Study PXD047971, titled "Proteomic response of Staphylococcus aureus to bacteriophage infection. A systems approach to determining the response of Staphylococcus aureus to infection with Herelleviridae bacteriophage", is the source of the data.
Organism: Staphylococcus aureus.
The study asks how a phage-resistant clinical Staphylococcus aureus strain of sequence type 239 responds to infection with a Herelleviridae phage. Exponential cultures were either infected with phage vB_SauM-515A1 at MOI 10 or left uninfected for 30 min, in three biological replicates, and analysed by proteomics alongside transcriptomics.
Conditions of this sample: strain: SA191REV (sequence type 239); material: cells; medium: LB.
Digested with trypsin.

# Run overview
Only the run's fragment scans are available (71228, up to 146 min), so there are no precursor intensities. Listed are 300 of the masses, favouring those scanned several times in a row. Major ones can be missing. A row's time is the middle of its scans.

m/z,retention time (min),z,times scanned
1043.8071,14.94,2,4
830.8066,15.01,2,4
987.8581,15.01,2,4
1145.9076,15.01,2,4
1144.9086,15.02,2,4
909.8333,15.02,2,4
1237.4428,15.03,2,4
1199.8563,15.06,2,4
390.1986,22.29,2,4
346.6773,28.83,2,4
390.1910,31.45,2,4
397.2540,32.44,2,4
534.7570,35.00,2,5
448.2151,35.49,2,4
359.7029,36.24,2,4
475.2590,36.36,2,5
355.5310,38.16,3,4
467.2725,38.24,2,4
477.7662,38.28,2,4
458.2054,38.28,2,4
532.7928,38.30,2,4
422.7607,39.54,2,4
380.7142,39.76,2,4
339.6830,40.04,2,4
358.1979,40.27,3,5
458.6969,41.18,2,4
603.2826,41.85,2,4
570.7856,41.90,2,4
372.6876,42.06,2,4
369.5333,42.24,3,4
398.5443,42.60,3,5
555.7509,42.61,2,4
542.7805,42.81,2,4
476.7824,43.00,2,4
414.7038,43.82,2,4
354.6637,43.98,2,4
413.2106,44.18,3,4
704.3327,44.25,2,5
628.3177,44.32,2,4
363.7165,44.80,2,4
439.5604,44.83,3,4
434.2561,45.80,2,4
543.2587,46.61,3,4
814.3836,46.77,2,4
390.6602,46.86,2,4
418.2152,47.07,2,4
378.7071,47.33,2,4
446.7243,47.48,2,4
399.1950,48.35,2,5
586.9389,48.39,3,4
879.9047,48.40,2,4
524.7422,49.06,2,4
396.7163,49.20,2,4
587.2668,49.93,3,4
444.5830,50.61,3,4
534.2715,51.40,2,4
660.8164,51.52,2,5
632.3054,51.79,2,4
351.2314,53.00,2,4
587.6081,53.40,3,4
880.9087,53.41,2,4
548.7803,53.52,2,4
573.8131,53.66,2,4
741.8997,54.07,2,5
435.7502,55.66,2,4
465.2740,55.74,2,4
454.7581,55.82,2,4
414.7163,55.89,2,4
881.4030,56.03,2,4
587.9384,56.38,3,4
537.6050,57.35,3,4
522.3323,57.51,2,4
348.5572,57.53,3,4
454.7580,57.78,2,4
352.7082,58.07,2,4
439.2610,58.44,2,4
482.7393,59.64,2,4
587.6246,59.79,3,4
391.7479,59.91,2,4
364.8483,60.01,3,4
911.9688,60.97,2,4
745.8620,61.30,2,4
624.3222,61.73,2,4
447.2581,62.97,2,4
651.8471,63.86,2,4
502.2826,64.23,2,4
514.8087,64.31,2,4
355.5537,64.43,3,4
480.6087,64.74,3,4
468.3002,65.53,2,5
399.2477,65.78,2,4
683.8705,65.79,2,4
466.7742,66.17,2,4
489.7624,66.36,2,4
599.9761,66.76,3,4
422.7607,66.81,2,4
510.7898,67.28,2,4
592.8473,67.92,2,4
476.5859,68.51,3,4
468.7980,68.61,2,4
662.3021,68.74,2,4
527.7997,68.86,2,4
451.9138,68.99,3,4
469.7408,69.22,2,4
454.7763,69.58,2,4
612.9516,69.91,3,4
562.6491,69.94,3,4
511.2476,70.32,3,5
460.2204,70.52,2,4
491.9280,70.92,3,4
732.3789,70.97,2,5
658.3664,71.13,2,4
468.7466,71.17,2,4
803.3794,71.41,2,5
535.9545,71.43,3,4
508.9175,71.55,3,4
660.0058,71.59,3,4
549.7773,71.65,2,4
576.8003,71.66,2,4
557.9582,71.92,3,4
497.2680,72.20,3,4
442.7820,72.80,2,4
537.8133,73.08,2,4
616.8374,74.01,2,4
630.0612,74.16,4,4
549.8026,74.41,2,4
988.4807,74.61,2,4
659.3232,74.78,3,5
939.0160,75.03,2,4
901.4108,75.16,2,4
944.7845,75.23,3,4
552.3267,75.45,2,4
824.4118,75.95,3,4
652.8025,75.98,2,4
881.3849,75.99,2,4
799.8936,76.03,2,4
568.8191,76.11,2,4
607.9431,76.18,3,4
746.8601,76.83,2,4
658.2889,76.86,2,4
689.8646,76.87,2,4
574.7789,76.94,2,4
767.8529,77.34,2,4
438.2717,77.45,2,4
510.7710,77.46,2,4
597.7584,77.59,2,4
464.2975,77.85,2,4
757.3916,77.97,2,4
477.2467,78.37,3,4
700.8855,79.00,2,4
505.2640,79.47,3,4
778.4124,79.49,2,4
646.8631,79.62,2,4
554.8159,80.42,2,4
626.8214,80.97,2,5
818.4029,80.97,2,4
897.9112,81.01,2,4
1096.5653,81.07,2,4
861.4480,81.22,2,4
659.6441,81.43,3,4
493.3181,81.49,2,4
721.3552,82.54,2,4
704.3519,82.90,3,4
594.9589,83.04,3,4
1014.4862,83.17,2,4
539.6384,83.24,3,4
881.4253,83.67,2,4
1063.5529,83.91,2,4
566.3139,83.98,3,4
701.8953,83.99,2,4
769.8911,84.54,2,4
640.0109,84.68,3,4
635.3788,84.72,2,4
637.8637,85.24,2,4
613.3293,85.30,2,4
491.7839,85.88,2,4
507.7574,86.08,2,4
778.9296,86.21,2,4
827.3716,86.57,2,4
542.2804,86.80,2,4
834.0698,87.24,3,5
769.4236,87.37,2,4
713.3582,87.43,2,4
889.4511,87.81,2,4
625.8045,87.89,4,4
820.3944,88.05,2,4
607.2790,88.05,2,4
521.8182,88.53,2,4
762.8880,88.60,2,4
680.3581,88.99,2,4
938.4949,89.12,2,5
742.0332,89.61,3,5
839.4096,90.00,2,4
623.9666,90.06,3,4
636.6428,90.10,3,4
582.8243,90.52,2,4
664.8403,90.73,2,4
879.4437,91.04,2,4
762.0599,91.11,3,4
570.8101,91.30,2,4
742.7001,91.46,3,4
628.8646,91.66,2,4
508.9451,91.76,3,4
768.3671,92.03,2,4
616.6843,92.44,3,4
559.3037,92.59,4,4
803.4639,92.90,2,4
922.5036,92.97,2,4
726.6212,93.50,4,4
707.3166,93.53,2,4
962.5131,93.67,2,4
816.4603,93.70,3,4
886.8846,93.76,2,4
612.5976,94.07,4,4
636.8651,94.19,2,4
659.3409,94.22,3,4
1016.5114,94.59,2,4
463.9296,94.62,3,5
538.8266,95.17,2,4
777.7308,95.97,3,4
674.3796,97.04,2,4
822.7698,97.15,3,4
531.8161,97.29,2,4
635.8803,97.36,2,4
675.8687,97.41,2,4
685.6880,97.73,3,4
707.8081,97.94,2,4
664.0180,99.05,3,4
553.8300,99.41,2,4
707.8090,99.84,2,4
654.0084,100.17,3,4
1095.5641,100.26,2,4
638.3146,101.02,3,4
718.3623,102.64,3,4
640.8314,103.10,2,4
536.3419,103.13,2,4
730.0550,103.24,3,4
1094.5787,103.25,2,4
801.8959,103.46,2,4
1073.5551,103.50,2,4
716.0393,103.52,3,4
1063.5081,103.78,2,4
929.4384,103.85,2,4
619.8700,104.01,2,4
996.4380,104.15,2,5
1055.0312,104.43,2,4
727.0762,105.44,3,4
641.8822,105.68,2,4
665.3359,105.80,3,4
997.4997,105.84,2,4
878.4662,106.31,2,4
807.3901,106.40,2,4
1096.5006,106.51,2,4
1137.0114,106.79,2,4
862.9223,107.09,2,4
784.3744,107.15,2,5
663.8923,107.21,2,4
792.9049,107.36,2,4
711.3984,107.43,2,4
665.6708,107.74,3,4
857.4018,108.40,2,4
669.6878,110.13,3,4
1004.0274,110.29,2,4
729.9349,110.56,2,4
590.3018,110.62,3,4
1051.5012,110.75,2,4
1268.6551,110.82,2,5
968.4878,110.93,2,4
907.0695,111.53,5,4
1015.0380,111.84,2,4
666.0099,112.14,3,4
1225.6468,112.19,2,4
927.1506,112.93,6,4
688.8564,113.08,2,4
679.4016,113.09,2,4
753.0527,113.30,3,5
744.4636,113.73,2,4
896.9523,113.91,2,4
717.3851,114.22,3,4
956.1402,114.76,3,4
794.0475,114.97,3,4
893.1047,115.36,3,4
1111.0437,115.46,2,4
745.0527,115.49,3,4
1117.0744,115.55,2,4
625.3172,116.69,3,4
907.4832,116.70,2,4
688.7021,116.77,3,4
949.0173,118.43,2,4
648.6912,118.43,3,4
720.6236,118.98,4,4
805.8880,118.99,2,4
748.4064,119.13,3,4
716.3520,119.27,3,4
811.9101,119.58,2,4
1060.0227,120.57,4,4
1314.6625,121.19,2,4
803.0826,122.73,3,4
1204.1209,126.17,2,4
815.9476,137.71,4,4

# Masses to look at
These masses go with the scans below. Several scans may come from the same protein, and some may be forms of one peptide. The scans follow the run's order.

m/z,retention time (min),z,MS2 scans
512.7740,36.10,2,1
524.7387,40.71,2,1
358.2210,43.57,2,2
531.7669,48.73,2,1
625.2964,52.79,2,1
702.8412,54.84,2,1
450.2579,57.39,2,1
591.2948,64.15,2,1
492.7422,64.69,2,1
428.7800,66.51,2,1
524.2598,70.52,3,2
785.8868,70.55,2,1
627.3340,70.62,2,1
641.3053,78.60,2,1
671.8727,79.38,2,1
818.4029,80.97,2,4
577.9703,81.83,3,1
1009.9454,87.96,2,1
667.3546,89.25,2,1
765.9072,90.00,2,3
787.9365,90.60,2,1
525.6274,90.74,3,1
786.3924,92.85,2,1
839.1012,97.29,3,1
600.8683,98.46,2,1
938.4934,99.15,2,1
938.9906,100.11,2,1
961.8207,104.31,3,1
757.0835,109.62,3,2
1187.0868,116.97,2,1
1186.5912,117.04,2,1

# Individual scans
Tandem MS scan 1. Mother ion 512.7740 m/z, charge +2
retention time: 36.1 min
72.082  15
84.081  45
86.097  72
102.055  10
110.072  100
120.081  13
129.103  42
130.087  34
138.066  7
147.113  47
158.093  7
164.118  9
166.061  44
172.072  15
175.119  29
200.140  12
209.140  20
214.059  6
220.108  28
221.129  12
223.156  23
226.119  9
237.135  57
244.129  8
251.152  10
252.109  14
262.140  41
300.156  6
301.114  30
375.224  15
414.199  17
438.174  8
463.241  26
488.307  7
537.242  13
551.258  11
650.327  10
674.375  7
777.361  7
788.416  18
Best candidate: VHNGEIIDK, very high
Source protein: DNA polymerase III PolC-type (polC, P63981)
Annotated peaks: 72.082 [imm V], 84.081 [imm K-NH3], 86.097 [imm L/I], 102.055 [imm E], 110.072 [imm H], 129.103 [y1-H2O], 130.087 [y1-NH3], 147.113 [y1], 172.072 [int(NG)], 209.140 [a2], 237.135 [b2], 244.129 [y2-H2O], 252.109 [int(HN)], 262.140 [y2], 300.156 [int(GEI)], 301.114 [int(NGE)], 375.224 [y3], 414.199 [int(NGEI)], 438.174 [int(HNGE)], 463.241 [y8 2+], 488.307 [y4], 537.242 [b5], 650.327 [b6], 674.375 [y6], 788.416 [y7]

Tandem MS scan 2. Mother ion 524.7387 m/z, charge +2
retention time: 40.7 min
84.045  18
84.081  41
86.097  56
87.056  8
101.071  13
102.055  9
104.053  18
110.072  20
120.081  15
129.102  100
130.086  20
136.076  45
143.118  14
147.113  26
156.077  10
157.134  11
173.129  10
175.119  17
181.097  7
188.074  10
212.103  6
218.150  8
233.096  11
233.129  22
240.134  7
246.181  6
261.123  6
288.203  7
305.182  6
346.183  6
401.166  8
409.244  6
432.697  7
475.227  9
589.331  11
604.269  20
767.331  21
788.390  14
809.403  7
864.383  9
Best candidate: MEGANEEIR, high
Source protein: DNA polymerase III PolC-type (polC, P63981)
Annotated peaks: 84.045 [imm E-H2O], 86.097 [imm L/I], 87.056 [imm N], 102.055 [imm E], 104.053 [imm M], 175.119 [y1], 233.096 [a2], 288.203 [y2], 788.390 [y7]

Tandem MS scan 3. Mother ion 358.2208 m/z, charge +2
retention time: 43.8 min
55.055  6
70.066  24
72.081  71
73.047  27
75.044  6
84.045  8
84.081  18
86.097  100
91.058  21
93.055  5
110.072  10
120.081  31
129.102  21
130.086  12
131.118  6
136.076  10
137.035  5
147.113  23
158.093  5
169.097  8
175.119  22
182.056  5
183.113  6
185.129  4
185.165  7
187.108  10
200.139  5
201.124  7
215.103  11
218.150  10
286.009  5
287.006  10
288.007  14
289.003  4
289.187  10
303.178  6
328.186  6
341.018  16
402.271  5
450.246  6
Best candidate: VDVIAAK, very high
Source protein: Ribonuclease HIII (rnhC, Q99UW5)
Annotated peaks: 72.081 [imm V], 84.081 [imm K-NH3], 86.097 [imm L/I], 129.102 [y1-H2O], 130.086 [y1-NH3], 147.113 [y1], 185.129 [int(IA)], 187.108 [a2], 200.139 [y2-H2O], 201.124 [y2-NH3], 215.103 [b2], 218.150 [y2], 289.187 [y3], 328.186 [int(DVI)], 402.271 [y4]

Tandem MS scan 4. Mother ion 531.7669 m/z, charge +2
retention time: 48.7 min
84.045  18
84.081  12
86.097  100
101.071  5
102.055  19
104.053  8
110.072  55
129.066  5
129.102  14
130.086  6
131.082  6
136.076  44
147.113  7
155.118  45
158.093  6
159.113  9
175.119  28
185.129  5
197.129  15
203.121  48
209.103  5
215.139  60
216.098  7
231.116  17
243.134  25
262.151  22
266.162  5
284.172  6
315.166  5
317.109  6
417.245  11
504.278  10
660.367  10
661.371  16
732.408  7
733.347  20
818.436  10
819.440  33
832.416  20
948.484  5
Best candidate: VMVSNDIER, very high
Source protein: DNA polymerase III PolC-type (polC, P63981)
Annotated peaks: 84.045 [imm E-H2O], 86.097 [imm L/I], 102.055 [imm E], 104.053 [imm M], 158.093 [y1-NH3], 175.119 [y1], 203.121 [a2], 231.116 [b2], 317.109 [int(SND)], 417.245 [y3], 733.347 [y6], 832.416 [y7]

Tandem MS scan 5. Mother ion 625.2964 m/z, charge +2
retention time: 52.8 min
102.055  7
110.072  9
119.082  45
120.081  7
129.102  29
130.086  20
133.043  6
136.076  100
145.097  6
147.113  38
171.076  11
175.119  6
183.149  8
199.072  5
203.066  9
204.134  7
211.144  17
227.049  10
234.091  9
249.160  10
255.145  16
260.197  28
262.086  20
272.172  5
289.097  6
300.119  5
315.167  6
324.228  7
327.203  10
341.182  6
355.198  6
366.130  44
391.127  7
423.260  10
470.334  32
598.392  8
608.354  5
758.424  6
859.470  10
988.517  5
Best candidate: TC(+57.02)ETC(+57.02)GAPLIK, high
Source protein: DNA polymerase III PolC-type (polC, P63981)
Annotated peaks: 102.055 [imm E], 129.102 [y1-H2O], 130.086 [y1-NH3], 133.043 [imm C(cam)], 147.113 [y1], 234.091 [a2], 260.197 [y2], 262.086 [b2], 289.097 [int(C(+57.02)GA)], 324.228 [int(PLI)], 391.127 [b3], 470.334 [y4], 598.392 [y6], 758.424 [y7], 859.470 [y8], 988.517 [y9]

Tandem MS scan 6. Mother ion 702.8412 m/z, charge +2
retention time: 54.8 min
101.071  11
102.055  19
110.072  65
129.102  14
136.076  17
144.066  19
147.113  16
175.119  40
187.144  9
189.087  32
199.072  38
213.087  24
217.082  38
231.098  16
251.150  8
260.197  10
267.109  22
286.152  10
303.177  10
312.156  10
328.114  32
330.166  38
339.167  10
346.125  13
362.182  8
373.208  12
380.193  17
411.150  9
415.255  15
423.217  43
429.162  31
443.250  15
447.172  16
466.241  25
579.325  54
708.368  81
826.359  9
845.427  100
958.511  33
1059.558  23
Best candidate: DTETLHEIYQR, very high
Source protein: DNA polymerase III PolC-type (polC, P63981)
Annotated peaks: 101.071 [imm Q], 102.055 [imm E], 110.072 [imm H], 136.076 [imm Y], 175.119 [y1], 189.087 [a2], 199.072 [b2-H2O], 213.087 [int(TE-H2O)], 217.082 [b2], 231.098 [int(TE)], 251.150 [int(LH)], 267.109 [int(HE)], 286.152 [y2-NH3], 303.177 [y2], 328.114 [b3-H2O], 346.125 [b3], 362.182 [int(LHE-H2O)], 380.193 [int(LHE)], 423.217 [y6 2+], 429.162 [b4-H2O], 447.172 [b4], 466.241 [y3], 579.325 [y4], 708.368 [y5], 826.359 [b7], 845.427 [y6], 958.511 [y7], 1059.558 [y8]

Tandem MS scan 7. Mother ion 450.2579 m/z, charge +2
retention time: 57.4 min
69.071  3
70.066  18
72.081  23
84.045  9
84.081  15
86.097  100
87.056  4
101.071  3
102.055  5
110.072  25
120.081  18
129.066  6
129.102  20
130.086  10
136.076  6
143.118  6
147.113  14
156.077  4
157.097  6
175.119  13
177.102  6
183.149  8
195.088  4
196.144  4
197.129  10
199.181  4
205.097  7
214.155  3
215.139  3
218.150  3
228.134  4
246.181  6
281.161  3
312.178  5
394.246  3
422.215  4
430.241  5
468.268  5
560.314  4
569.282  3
Best candidate: HGLNFLAK, very high
Source protein: DNA polymerase III PolC-type (polC, P63981)
Annotated peaks: 84.081 [imm K-NH3], 86.097 [imm L/I], 87.056 [imm N], 110.072 [imm H], 120.081 [imm F], 129.102 [y1-H2O], 130.086 [y1-NH3], 147.113 [y1], 195.088 [b2], 218.150 [y2], 228.134 [int(LN)], 422.215 [b4], 569.282 [b5]

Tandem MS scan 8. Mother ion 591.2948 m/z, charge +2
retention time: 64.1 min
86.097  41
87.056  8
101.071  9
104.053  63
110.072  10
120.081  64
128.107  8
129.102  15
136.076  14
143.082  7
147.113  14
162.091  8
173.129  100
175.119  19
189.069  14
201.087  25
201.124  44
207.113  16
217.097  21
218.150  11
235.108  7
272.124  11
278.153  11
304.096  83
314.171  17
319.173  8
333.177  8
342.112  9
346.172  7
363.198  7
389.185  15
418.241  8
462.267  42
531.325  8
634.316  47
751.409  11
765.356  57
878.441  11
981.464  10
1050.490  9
Best candidate: SLDDGYLVGSR, very high
Source protein: DNA polymerase III PolC-type (polC, P63981)
Annotated peaks: 86.097 [imm L/I], 136.076 [imm Y], 173.129 [a2], 175.119 [y1], 201.124 [b2], 319.173 [y3], 418.241 [y4], 531.325 [y5], 751.409 [y7], 981.464 [y9]

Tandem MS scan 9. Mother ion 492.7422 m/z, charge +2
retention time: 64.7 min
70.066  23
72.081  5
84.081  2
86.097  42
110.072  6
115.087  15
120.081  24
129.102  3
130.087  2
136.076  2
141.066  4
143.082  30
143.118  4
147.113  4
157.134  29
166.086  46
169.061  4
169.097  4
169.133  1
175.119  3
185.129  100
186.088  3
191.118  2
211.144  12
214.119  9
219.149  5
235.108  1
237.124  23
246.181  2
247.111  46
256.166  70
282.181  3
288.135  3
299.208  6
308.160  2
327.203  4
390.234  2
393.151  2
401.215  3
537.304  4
Best candidate: ANFDFGSVK, high
Source protein: UPF0173 metal-dependent hydrolase SAV1707 (SAV1707, P67325)
Annotated peaks: 72.081 [imm V], 84.081 [imm K-NH3], 120.081 [imm F], 129.102 [y1-H2O], 130.087 [y1-NH3], 147.113 [y1], 169.061 [b2-NH3], 186.088 [b2], 246.181 [y2], 390.234 [y4], 537.304 [y5]

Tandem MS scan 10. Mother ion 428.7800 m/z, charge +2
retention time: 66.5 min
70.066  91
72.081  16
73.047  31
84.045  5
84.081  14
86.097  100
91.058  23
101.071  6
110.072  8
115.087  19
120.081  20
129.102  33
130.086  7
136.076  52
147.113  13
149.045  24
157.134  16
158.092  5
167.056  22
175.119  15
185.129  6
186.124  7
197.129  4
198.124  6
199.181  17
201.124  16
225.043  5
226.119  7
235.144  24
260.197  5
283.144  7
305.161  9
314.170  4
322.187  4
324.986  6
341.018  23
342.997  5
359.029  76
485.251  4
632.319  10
Best candidate: IIELAAVK, low
Source protein: DNA polymerase III PolC-type (polC, P63981), if the peptide is right
Annotated peaks: 72.081 [imm V], 84.045 [imm E-H2O], 84.081 [imm K-NH3], 86.097 [imm L/I], 129.102 [y1-H2O], 130.086 [y1-NH3], 147.113 [y1], 199.181 [a2]

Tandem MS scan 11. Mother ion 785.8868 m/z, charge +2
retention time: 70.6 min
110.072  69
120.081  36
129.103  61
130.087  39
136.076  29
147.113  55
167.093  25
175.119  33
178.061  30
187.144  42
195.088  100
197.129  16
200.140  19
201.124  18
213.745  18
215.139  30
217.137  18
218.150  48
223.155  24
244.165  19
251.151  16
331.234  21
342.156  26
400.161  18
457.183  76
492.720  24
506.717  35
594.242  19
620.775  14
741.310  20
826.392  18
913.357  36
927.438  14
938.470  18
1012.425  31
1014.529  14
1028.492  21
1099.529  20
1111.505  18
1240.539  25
Best candidate: GHFDHFGDVVELAK, very high
Source protein: UPF0173 metal-dependent hydrolase SAV1707 (SAV1707, P67325)
Annotated peaks: 110.072 [imm H], 120.081 [imm F], 129.103 [y1-H2O], 130.087 [y1-NH3], 147.113 [y1], 167.093 [a2], 195.088 [b2], 200.140 [y2-H2O], 201.124 [y2-NH3], 218.150 [y2], 331.234 [y3], 342.156 [b3], 400.161 [int(HFD)], 457.183 [b4], 506.717 [b9 2+], 594.242 [b5], 620.775 [b11 2+], 741.310 [b6], 913.357 [b8], 1012.425 [b9], 1111.505 [b10], 1240.539 [b11]

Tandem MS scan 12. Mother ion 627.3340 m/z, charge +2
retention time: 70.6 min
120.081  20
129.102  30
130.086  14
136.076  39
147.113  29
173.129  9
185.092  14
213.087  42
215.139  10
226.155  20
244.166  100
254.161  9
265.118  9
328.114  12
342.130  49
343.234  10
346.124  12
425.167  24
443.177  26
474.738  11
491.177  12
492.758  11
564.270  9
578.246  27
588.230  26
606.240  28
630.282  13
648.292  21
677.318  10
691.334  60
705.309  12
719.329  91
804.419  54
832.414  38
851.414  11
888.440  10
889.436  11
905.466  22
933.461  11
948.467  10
Best candidate: VTDYTDSLVLK, low
Source protein: DNA polymerase III PolC-type (polC, P63981), if the peptide is right
Annotated peaks: 129.102 [y1-H2O], 130.086 [y1-NH3], 136.076 [imm Y], 147.113 [y1], 173.129 [a2]

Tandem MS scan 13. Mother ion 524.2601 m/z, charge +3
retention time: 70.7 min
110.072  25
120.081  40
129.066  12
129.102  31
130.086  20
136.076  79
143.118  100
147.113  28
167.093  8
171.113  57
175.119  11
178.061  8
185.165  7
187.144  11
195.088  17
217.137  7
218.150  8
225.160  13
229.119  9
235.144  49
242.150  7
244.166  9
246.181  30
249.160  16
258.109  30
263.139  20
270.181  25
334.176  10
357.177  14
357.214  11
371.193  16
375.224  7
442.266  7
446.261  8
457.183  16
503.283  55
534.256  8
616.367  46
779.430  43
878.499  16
The same neutral mass as scan 11, in a different charge state and at about the same time. Recurring here: that scan's b2, b4, y1 and y2.
Best candidate: GHFDHFGDVVELAK, high
Source protein: UPF0173 metal-dependent hydrolase SAV1707 (SAV1707, P67325)
Annotated peaks: 110.072 [imm H], 120.081 [imm F], 129.102 [y1-H2O], 130.086 [y1-NH3], 147.113 [y1], 167.093 [a2], 195.088 [b2], 218.150 [y2], 442.266 [y4-H2O], 457.183 [b4]

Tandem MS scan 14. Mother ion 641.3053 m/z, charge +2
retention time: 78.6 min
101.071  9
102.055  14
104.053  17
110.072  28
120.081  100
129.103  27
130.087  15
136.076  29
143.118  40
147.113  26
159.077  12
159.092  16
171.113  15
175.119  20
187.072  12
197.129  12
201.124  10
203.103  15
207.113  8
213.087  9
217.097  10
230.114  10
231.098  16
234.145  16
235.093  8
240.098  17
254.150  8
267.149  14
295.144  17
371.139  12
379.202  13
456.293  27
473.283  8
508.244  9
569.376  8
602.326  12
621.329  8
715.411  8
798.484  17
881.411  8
Best candidate: GLTEEMIETMK, very high
Source protein: DNA polymerase III PolC-type (polC, P63981)
Annotated peaks: 102.055 [imm E], 104.053 [imm M], 129.103 [y1-H2O], 130.087 [y1-NH3], 143.118 [a2], 147.113 [y1], 171.113 [b2], 254.150 [b3-H2O], 379.202 [y3], 508.244 [y4], 621.329 [y5], 881.411 [y7]

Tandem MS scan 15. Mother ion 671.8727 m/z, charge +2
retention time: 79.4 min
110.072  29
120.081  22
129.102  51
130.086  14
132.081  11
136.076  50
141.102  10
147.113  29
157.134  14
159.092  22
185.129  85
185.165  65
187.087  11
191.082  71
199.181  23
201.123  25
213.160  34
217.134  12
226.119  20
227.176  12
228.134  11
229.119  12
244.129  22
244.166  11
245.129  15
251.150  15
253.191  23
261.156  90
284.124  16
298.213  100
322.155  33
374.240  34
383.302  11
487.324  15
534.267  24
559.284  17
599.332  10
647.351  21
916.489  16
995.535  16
Best candidate: VIVDPFISNNPK, high
Source protein: UPF0173 metal-dependent hydrolase SAV1707 (SAV1707, P67325)
Annotated peaks: 120.081 [imm F], 129.102 [y1-H2O], 130.086 [y1-NH3], 147.113 [y1], 185.165 [a2], 213.160 [b2], 244.166 [y2], 559.284 [y5], 916.489 [y8]

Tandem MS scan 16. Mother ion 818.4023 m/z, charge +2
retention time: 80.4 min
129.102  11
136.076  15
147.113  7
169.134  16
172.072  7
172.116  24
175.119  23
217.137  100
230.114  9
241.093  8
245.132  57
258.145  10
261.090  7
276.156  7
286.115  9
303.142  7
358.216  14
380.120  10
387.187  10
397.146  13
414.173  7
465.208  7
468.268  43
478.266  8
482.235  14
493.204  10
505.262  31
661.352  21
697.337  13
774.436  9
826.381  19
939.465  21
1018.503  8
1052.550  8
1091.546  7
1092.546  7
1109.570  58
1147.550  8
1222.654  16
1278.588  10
Best candidate: none found

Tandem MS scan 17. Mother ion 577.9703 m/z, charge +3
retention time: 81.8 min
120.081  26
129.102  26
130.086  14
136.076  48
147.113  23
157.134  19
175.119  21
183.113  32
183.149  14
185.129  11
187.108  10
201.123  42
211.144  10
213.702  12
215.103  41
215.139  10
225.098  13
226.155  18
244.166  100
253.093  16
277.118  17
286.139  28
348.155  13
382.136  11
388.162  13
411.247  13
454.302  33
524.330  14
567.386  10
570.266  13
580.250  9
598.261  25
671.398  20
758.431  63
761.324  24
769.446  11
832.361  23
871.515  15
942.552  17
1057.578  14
Best candidate: EVYSHYALSDIPLPK, high
Source protein: Ribonuclease HIII (rnhC, Q99UW5)
Annotated peaks: 129.102 [y1-H2O], 130.086 [y1-NH3], 136.076 [imm Y], 147.113 [y1], 201.123 [a2], 226.155 [y2-H2O], 244.166 [y2], 388.162 [int(YSH)], 454.302 [y4], 567.386 [y5], 598.261 [b5-H2O], 761.324 [b6-H2O], 769.446 [y7], 832.361 [b7-H2O]
Likely interfering peptide: VDALSFIVHR (2+), giving 175.119 [y1], 215.103 [b2], 286.139 [b3], 411.247 [y3], 524.330 [y4], 671.398 [y5], 758.431 [y6], 871.515 [y7], 942.552 [y8], 1057.578 [y9]

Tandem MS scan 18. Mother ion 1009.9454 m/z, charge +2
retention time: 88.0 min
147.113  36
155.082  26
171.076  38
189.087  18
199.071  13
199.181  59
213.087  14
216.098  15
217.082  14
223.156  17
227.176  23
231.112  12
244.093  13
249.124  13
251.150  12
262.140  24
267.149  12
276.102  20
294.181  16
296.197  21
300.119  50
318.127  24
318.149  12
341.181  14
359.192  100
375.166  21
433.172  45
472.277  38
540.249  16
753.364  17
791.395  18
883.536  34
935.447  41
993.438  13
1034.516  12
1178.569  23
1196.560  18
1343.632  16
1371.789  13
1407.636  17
Best candidate: TSEFFNDGSVGSGFDLPDK, high
Source protein: DNA polymerase III PolC-type (polC, P63981)
Annotated peaks: 147.113 [y1], 171.076 [b2-H2O], 189.087 [b2], 199.071 [int(SE-H2O)], 213.087 [int(PD)], 217.082 [int(SE)], 262.140 [y2], 300.119 [b3-H2O], 318.127 [b3], 341.181 [y3-H2O], 359.192 [y3], 472.277 [y4], 791.395 [y7], 935.447 [y9], 1034.516 [y10], 1178.569 [y12], 1407.636 [y14]

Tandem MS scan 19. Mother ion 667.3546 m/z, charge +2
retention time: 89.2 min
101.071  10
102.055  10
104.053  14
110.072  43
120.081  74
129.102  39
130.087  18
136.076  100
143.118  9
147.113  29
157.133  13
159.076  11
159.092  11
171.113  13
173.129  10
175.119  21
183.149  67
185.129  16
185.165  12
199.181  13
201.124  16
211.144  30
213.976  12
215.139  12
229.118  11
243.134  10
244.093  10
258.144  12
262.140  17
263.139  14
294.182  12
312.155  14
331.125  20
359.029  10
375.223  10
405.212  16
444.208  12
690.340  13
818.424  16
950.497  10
Best candidate: unidentified

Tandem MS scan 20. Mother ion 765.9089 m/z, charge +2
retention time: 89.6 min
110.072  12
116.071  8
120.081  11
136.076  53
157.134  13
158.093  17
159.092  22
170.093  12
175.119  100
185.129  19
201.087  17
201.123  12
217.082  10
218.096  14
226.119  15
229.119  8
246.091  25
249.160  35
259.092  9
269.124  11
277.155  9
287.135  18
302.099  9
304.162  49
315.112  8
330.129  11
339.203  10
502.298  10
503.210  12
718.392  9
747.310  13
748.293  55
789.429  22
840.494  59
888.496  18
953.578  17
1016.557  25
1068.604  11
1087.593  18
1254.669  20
Best candidate: LYGEDLPQIVIDR, very high
Source protein: DNA polymerase III PolC-type (polC, P63981)
Annotated peaks: 136.076 [imm Y], 158.093 [y1-NH3], 175.119 [y1], 249.160 [a2], 277.155 [b2], 302.099 [int(GED)], 339.203 [int(LPQ)], 502.298 [y4], 840.494 [y7], 953.578 [y8], 1068.604 [y9], 1254.669 [y11]
Likely interfering peptide: IAEEAGAVAVMALER (2+), giving 185.129 [b2], 304.162 [y2], 718.392 [y6], 789.429 [y7], 888.496 [y8], 1016.557 [y10], 1087.593 [y11]

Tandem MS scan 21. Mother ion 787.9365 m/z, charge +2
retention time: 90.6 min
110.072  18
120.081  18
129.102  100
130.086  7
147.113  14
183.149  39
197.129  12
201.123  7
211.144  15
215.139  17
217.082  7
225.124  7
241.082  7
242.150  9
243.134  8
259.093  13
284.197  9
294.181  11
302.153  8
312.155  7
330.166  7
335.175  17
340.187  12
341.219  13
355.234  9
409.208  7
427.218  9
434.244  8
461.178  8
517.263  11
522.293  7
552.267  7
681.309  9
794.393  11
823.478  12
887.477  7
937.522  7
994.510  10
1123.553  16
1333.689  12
Best candidate: IKPIESIIEEEFK, very high
Source protein: DNA polymerase III PolC-type (polC, P63981)
Annotated peaks: 120.081 [imm F], 129.102 [y1-H2O], 130.086 [y1-NH3], 147.113 [y1], 294.181 [y2], 312.155 [int(IES-H2O)], 330.166 [int(IES)], 340.187 [int(PIE)], 427.218 [int(PIES)], 552.267 [y4], 681.309 [y5], 794.393 [y6], 994.510 [y8], 1123.553 [y9], 1333.689 [y11]

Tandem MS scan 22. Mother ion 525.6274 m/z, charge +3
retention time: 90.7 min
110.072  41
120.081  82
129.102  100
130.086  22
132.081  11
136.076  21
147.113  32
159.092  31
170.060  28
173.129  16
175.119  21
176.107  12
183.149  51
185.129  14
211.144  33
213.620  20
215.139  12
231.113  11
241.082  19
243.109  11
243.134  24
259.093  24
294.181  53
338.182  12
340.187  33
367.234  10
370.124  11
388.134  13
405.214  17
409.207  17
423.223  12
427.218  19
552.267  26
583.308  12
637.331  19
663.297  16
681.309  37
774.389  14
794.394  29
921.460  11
Same neutral mass as scan 21, in a different charge state and at about the same time. Recurring here: that scan's y1, y2, y4, y5 and y6.
Best candidate: IKPIESIIEEEFK, very high
Source protein: DNA polymerase III PolC-type (polC, P63981)
Annotated peaks: 120.081 [imm F], 129.102 [y1-H2O], 130.086 [y1-NH3], 147.113 [y1], 294.181 [y2], 340.187 [int(PIE)], 370.124 [int(EEE-H2O)], 388.134 [int(EEE)], 405.214 [y3-H2O], 423.223 [y3], 427.218 [int(PIES)], 552.267 [y4], 663.297 [y5-H2O], 681.309 [y5], 794.394 [y6]

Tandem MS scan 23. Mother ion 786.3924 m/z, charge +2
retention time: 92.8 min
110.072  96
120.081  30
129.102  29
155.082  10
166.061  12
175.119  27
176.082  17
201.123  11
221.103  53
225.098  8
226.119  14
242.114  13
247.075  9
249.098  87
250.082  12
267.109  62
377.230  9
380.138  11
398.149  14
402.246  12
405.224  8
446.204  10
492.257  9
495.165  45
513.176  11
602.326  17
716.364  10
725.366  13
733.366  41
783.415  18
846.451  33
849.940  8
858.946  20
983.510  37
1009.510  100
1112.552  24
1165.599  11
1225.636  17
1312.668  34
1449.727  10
Best candidate: TGTFGVPEFGTGFVR, high
Source protein: DNA polymerase III PolC-type (polC, P63981)
Annotated peaks: 120.081 [imm F], 175.119 [y1], 242.114 [b3-H2O], 446.204 [b5-H2O], 783.415 [y7], 1009.510 [y9], 1165.599 [y11], 1312.668 [y12]
Likely interfering peptide: EHMDMPGLHSLEHLMAENIR (3+), giving 267.109 [b2], 398.149 [b3], 402.246 [y3], 513.176 [b4], 602.326 [y5], 733.366 [y6], 846.451 [y7], 983.510 [y8], 1112.552 [y9], 1225.636 [y10], 1449.727 [y12]

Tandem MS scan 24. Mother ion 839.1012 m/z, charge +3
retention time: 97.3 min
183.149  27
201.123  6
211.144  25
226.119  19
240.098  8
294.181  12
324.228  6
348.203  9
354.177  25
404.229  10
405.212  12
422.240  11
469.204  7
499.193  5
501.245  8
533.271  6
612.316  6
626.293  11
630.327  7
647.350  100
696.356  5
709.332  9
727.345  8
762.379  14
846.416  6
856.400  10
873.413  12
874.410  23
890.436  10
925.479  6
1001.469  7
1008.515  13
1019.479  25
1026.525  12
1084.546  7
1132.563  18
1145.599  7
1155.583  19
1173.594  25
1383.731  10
Best candidate: ISVPIHYDTFPLIEQDPQQFK, very high
Source protein: UPF0173 metal-dependent hydrolase SAV1707 (SAV1707, P67325)
Annotated peaks: 183.149 [int(PI-CO)], 201.123 [b2], 211.144 [int(PI)], 226.119 [int(PQ)], 294.181 [y2], 324.228 [int(PLI)], 348.203 [int(PIH)], 354.177 [int(PQQ)], 404.229 [y3-H2O], 405.212 [y3-NH3], 422.240 [y3], 469.204 [int(QDPQ)], 501.245 [int(PQQF)], 533.271 [y4-NH3], 626.293 [int(PIHYD)], 630.327 [y5-NH3], 647.350 [y5], 696.356 [int(PLIEQD)], 727.345 [int(PIHYDT)], 762.379 [y6], 873.413 [y7-NH3], 890.436 [y7], 925.479 [b8], 1001.469 [y8-H2O], 1008.515 [b9-H2O], 1019.479 [y8], 1026.525 [b9], 1132.563 [y9], 1145.599 [a10], 1155.583 [b10-H2O], 1173.594 [b10], 1383.731 [b12]

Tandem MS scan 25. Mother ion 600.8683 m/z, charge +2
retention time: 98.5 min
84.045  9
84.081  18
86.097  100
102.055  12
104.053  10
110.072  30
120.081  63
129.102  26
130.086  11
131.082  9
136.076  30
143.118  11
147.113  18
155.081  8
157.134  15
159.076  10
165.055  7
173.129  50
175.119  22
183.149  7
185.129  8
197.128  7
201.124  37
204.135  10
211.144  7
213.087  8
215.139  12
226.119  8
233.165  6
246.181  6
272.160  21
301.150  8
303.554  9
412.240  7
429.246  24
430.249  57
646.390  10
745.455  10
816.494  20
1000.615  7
Best candidate: SLAIAVASIISR, very high
Source protein: Ribonuclease HIII (rnhC, Q99UW5)
Annotated peaks: 86.097 [imm L/I], 173.129 [a2], 175.119 [y1], 201.124 [b2], 272.160 [b3], 646.390 [y6], 745.455 [y7], 816.494 [y8], 1000.615 [y10]

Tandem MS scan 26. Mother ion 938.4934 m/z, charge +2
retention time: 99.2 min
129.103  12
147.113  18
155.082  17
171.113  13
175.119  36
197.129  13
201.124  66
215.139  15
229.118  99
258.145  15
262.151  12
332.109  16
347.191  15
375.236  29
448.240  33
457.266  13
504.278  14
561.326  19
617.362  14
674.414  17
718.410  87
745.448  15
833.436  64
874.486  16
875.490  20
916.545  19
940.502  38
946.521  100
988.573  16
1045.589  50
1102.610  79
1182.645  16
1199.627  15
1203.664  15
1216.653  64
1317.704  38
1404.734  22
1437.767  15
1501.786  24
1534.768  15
Best candidate: LGFGPSTNGVIDTLELSR, very high
Source protein: DNA polymerase III PolC-type (polC, P63981)
Annotated peaks: 155.082 [int(GP)], 171.113 [b2], 175.119 [y1], 197.129 [int(TL-H2O)], 201.124 [int(LS)], 215.139 [int(TL)], 262.151 [y2], 375.236 [y3], 457.266 [int(TLEL)], 504.278 [y4], 617.362 [y5], 718.410 [y6], 833.436 [y7], 946.521 [y8], 1045.589 [y9], 1102.610 [y10], 1199.627 [y11-NH3], 1216.653 [y11], 1317.704 [y12], 1404.734 [y13], 1501.786 [y14]
Likely interfering peptide: VEISDESQLEALLTAEK (2+), giving 147.113 [y1], 229.118 [b2], 347.191 [y3], 448.240 [y4], 561.326 [y5], 674.414 [y6], 745.448 [y7], 874.486 [y8]

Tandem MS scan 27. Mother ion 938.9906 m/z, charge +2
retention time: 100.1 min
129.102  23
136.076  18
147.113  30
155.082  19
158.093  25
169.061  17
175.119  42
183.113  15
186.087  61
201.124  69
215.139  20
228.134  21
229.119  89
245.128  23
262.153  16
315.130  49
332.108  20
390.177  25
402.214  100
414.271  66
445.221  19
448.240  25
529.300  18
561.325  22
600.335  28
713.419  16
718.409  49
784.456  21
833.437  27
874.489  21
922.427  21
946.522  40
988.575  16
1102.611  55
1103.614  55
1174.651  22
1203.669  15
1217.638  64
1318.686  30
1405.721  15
Against scan 26, this peptide measures about 0.99 Da heavier. The peaks in common include that scan's y1, y2, y6, y7, y8 and y10. Shifted by that mass: scan 26's y11 to 1217.638, y12 to 1318.686, y13 to 1405.721.
Best candidate: LGFGPSTN(+0.98)GVIDTLELSR, very high
Source protein: DNA polymerase III PolC-type (polC, P63981)
Annotated peaks: 158.093 [y1-NH3], 175.119 [y1], 262.153 [y2], 600.335 [y5-NH3], 718.409 [y6], 833.437 [y7], 946.522 [y8], 1102.611 [y10], 1103.614 [y10 isotope], 1217.638 [y11], 1318.686 [y12], 1405.721 [y13]

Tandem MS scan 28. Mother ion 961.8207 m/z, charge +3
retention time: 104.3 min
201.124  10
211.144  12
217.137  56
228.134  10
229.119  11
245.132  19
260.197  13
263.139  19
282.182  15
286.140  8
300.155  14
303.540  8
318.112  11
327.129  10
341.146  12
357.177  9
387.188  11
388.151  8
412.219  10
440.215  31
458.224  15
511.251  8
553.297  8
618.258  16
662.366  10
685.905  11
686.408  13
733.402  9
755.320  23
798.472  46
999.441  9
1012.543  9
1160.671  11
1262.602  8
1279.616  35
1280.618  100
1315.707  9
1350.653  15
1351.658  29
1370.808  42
Best candidate: MIYGMEGMLVDDGVPIAYKPQDVVLK isolated at M+2, low
Source protein: DNA polymerase III PolC-type (polC, P63981), if the peptide is right
Annotated peaks: 217.137 [a2], 245.132 [b2], 260.197 [y2], 282.182 [int(PIA)], 318.112 [int(GME)], 341.146 [int(PQD)], 440.215 [int(PQDV)], 685.905 [y12 2+], 686.408 [y12 2+ isotope], 798.472 [y7], 1160.671 [y10], 1370.808 [y12]

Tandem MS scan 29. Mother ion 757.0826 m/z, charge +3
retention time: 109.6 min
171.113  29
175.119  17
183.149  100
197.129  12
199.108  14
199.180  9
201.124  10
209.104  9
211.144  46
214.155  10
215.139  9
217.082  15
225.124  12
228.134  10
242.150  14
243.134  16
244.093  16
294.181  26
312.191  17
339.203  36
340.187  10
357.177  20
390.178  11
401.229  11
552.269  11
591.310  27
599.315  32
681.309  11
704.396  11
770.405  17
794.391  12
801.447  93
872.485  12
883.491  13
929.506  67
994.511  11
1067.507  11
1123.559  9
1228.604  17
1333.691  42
Against scan 22, the neutral mass is about 694.37 Da heavier. Shared peaks include scan 22's y2, y4, y5 and y6.
Best candidate: PIQIENIKPIESIIEEEFK, very high
Source protein: DNA polymerase III PolC-type (polC, P63981)
Annotated peaks: 183.149 [a2], 211.144 [b2], 294.181 [y2], 339.203 [b3], 340.187 [int(PIE)], 357.177 [int(IEN)], 552.269 [y4], 681.309 [y5], 794.391 [y6], 994.511 [y8], 1123.559 [y9], 1333.691 [y11]

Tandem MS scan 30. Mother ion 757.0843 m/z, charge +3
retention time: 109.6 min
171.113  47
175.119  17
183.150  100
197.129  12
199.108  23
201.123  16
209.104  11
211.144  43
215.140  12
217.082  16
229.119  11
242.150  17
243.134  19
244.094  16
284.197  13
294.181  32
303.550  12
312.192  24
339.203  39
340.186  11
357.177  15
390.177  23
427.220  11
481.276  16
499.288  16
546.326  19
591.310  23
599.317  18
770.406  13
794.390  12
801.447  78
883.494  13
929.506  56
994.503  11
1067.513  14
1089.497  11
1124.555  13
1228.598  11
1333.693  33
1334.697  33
The same precursor as scan 29 and at about the same time. Shared peaks include scan 29's b2, b3, y2, y6, y8 and y11.
Best candidate: PIQIENIKPIESIIEEEFK, moderate
Source protein: DNA polymerase III PolC-type (polC, P63981), if the peptide is right
Annotated peaks: 183.150 [a2], 211.144 [b2], 294.181 [y2], 339.203 [b3], 340.186 [int(PIE)], 357.177 [int(IEN)], 427.220 [int(PIES)], 794.390 [y6], 994.503 [y8], 1333.693 [y11], 1334.697 [y11 isotope]

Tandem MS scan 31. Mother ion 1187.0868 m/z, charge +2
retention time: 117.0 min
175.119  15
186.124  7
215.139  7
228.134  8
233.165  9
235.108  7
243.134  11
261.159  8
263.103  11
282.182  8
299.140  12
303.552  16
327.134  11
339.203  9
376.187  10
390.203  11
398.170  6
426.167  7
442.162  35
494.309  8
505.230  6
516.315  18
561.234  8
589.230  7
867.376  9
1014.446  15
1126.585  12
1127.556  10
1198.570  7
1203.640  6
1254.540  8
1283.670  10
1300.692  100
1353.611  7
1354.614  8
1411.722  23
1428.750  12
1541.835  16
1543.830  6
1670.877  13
Best candidate: YYDFIEIQPPALYQDLIDR isolated at M+1, high
Source protein: DNA polymerase III PolC-type (polC, P63981)
Annotated peaks: 175.119 [y1], 215.139 [int(IE-CO)], 233.165 [int(FI-CO)], 235.108 [int(DF-CO)], 243.134 [int(IE)], 261.159 [int(FI)], 263.103 [int(DF)], 282.182 [int(PAL)], 299.140 [a2], 327.134 [b2], 339.203 [int(IQP)], 376.187 [int(DFI)], 390.203 [int(FIE)], 426.167 [int(YDF)], 442.162 [b3], 505.230 [int(DFIE)], 516.315 [y4], 561.234 [a4], 589.230 [b4], 1203.640 [y10], 1283.670 [y11-NH3], 1300.692 [y11], 1411.722 [y12-NH3], 1428.750 [y12], 1541.835 [y13], 1670.877 [y14]

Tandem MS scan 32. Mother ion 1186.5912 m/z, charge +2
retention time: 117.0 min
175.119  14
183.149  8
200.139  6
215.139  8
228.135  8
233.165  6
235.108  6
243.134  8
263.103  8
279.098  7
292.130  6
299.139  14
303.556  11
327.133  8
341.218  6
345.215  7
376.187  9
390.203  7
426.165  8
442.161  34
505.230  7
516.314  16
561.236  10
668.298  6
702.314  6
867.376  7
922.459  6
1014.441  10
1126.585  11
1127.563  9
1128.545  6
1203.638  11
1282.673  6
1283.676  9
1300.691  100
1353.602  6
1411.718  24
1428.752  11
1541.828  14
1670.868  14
Best candidate: YYDFIEIQPPALYQDLIDR, very high
Source protein: DNA polymerase III PolC-type (polC, P63981)
Annotated peaks: 175.119 [y1], 215.139 [int(IE-CO)], 235.108 [int(DF-CO)], 243.134 [int(IE)], 263.103 [int(DF)], 279.098 [int(YD)], 292.130 [int(YQ)], 299.139 [a2], 327.133 [b2], 376.187 [int(DFI)], 390.203 [int(FIE)], 426.165 [int(YDF)], 442.161 [b3], 505.230 [int(DFIE)], 516.314 [y4], 702.314 [b5], 922.459 [y7], 1203.638 [y10], 1282.673 [y11-H2O], 1283.676 [y11-H2O isotope], 1300.691 [y11], 1411.718 [y12-NH3], 1428.752 [y12], 1541.828 [y13], 1670.868 [y14]

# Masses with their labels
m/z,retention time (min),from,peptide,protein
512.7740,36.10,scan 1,VHNGEIIDK,polC
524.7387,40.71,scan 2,MEGANEEIR,polC
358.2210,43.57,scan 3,VDVIAAK,rnhC
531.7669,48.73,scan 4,VMVSNDIER,polC
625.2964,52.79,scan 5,TC(+57.02)ETC(+57.02)GAPLIK,polC
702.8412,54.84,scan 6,DTETLHEIYQR,polC
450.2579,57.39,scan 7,HGLNFLAK,polC
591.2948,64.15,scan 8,SLDDGYLVGSR,polC
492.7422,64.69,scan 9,ANFDFGSVK,SAV1707
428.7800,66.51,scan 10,IIELAAVK (uncertain),"polC, if the peptide is right"
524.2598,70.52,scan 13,GHFDHFGDVVELAK,SAV1707
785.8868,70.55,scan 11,GHFDHFGDVVELAK,SAV1707
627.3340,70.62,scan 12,VTDYTDSLVLK (only a guess),"polC, if the peptide is right"
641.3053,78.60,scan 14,GLTEEMIETMK,polC
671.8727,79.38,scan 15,VIVDPFISNNPK,SAV1707
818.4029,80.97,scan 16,unassigned,-
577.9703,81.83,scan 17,EVYSHYALSDIPLPK,rnhC
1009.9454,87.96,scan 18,TSEFFNDGSVGSGFDLPDK,polC
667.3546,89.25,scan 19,unassigned,-
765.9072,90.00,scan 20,LYGEDLPQIVIDR,polC
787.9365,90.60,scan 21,IKPIESIIEEEFK,polC
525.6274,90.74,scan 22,IKPIESIIEEEFK,polC
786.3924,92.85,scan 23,TGTFGVPEFGTGFVR,polC
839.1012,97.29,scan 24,ISVPIHYDTFPLIEQDPQQFK,SAV1707
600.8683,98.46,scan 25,SLAIAVASIISR,rnhC
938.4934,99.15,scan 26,LGFGPSTNGVIDTLELSR,polC
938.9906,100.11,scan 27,LGFGPSTN(+0.98)GVIDTLELSR,polC
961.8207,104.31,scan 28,MIYGMEGMLVDDGVPIAYKPQDVVLK isolated at M+2 (uncertain),"polC, if the peptide is right"
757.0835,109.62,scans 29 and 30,PIQIENIKPIESIIEEEFK,polC
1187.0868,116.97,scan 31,YYDFIEIQPPALYQDLIDR isolated at M+1,polC
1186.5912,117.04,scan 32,YYDFIEIQPPALYQDLIDR,polC

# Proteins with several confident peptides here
- Scans 1, 2, 4, 5, 6, 7, 8, 14, 18, 20, 21, 22, 23, 26, 27, 29, 31 and 32: 15 peptides of DNA polymerase III PolC-type (polC, P63981). These scans cover residues 127-135, 221-239, 447-455, 522-539, 548-555, 686-704, 709-719, 818-826, 836-848, 875-885, 916-945, 1142-1156 and 1234-1244 of its 1438 residues. Scans 10, 12, 28 and 30 may belong here too.
- Scans 3, 17 and 25: 3 peptides of Ribonuclease HIII (rnhC, Q99UW5). These scans cover residues 212-226, 238-249 and 275-281 of its 312 residues.
- Scans 9, 11, 13, 15 and 24: 4 peptides of UPF0173 metal-dependent hydrolase SAV1707 (SAV1707, P67325). These scans cover residues 20-31, 49-62, 96-104 and 190-210 of its 229 residues.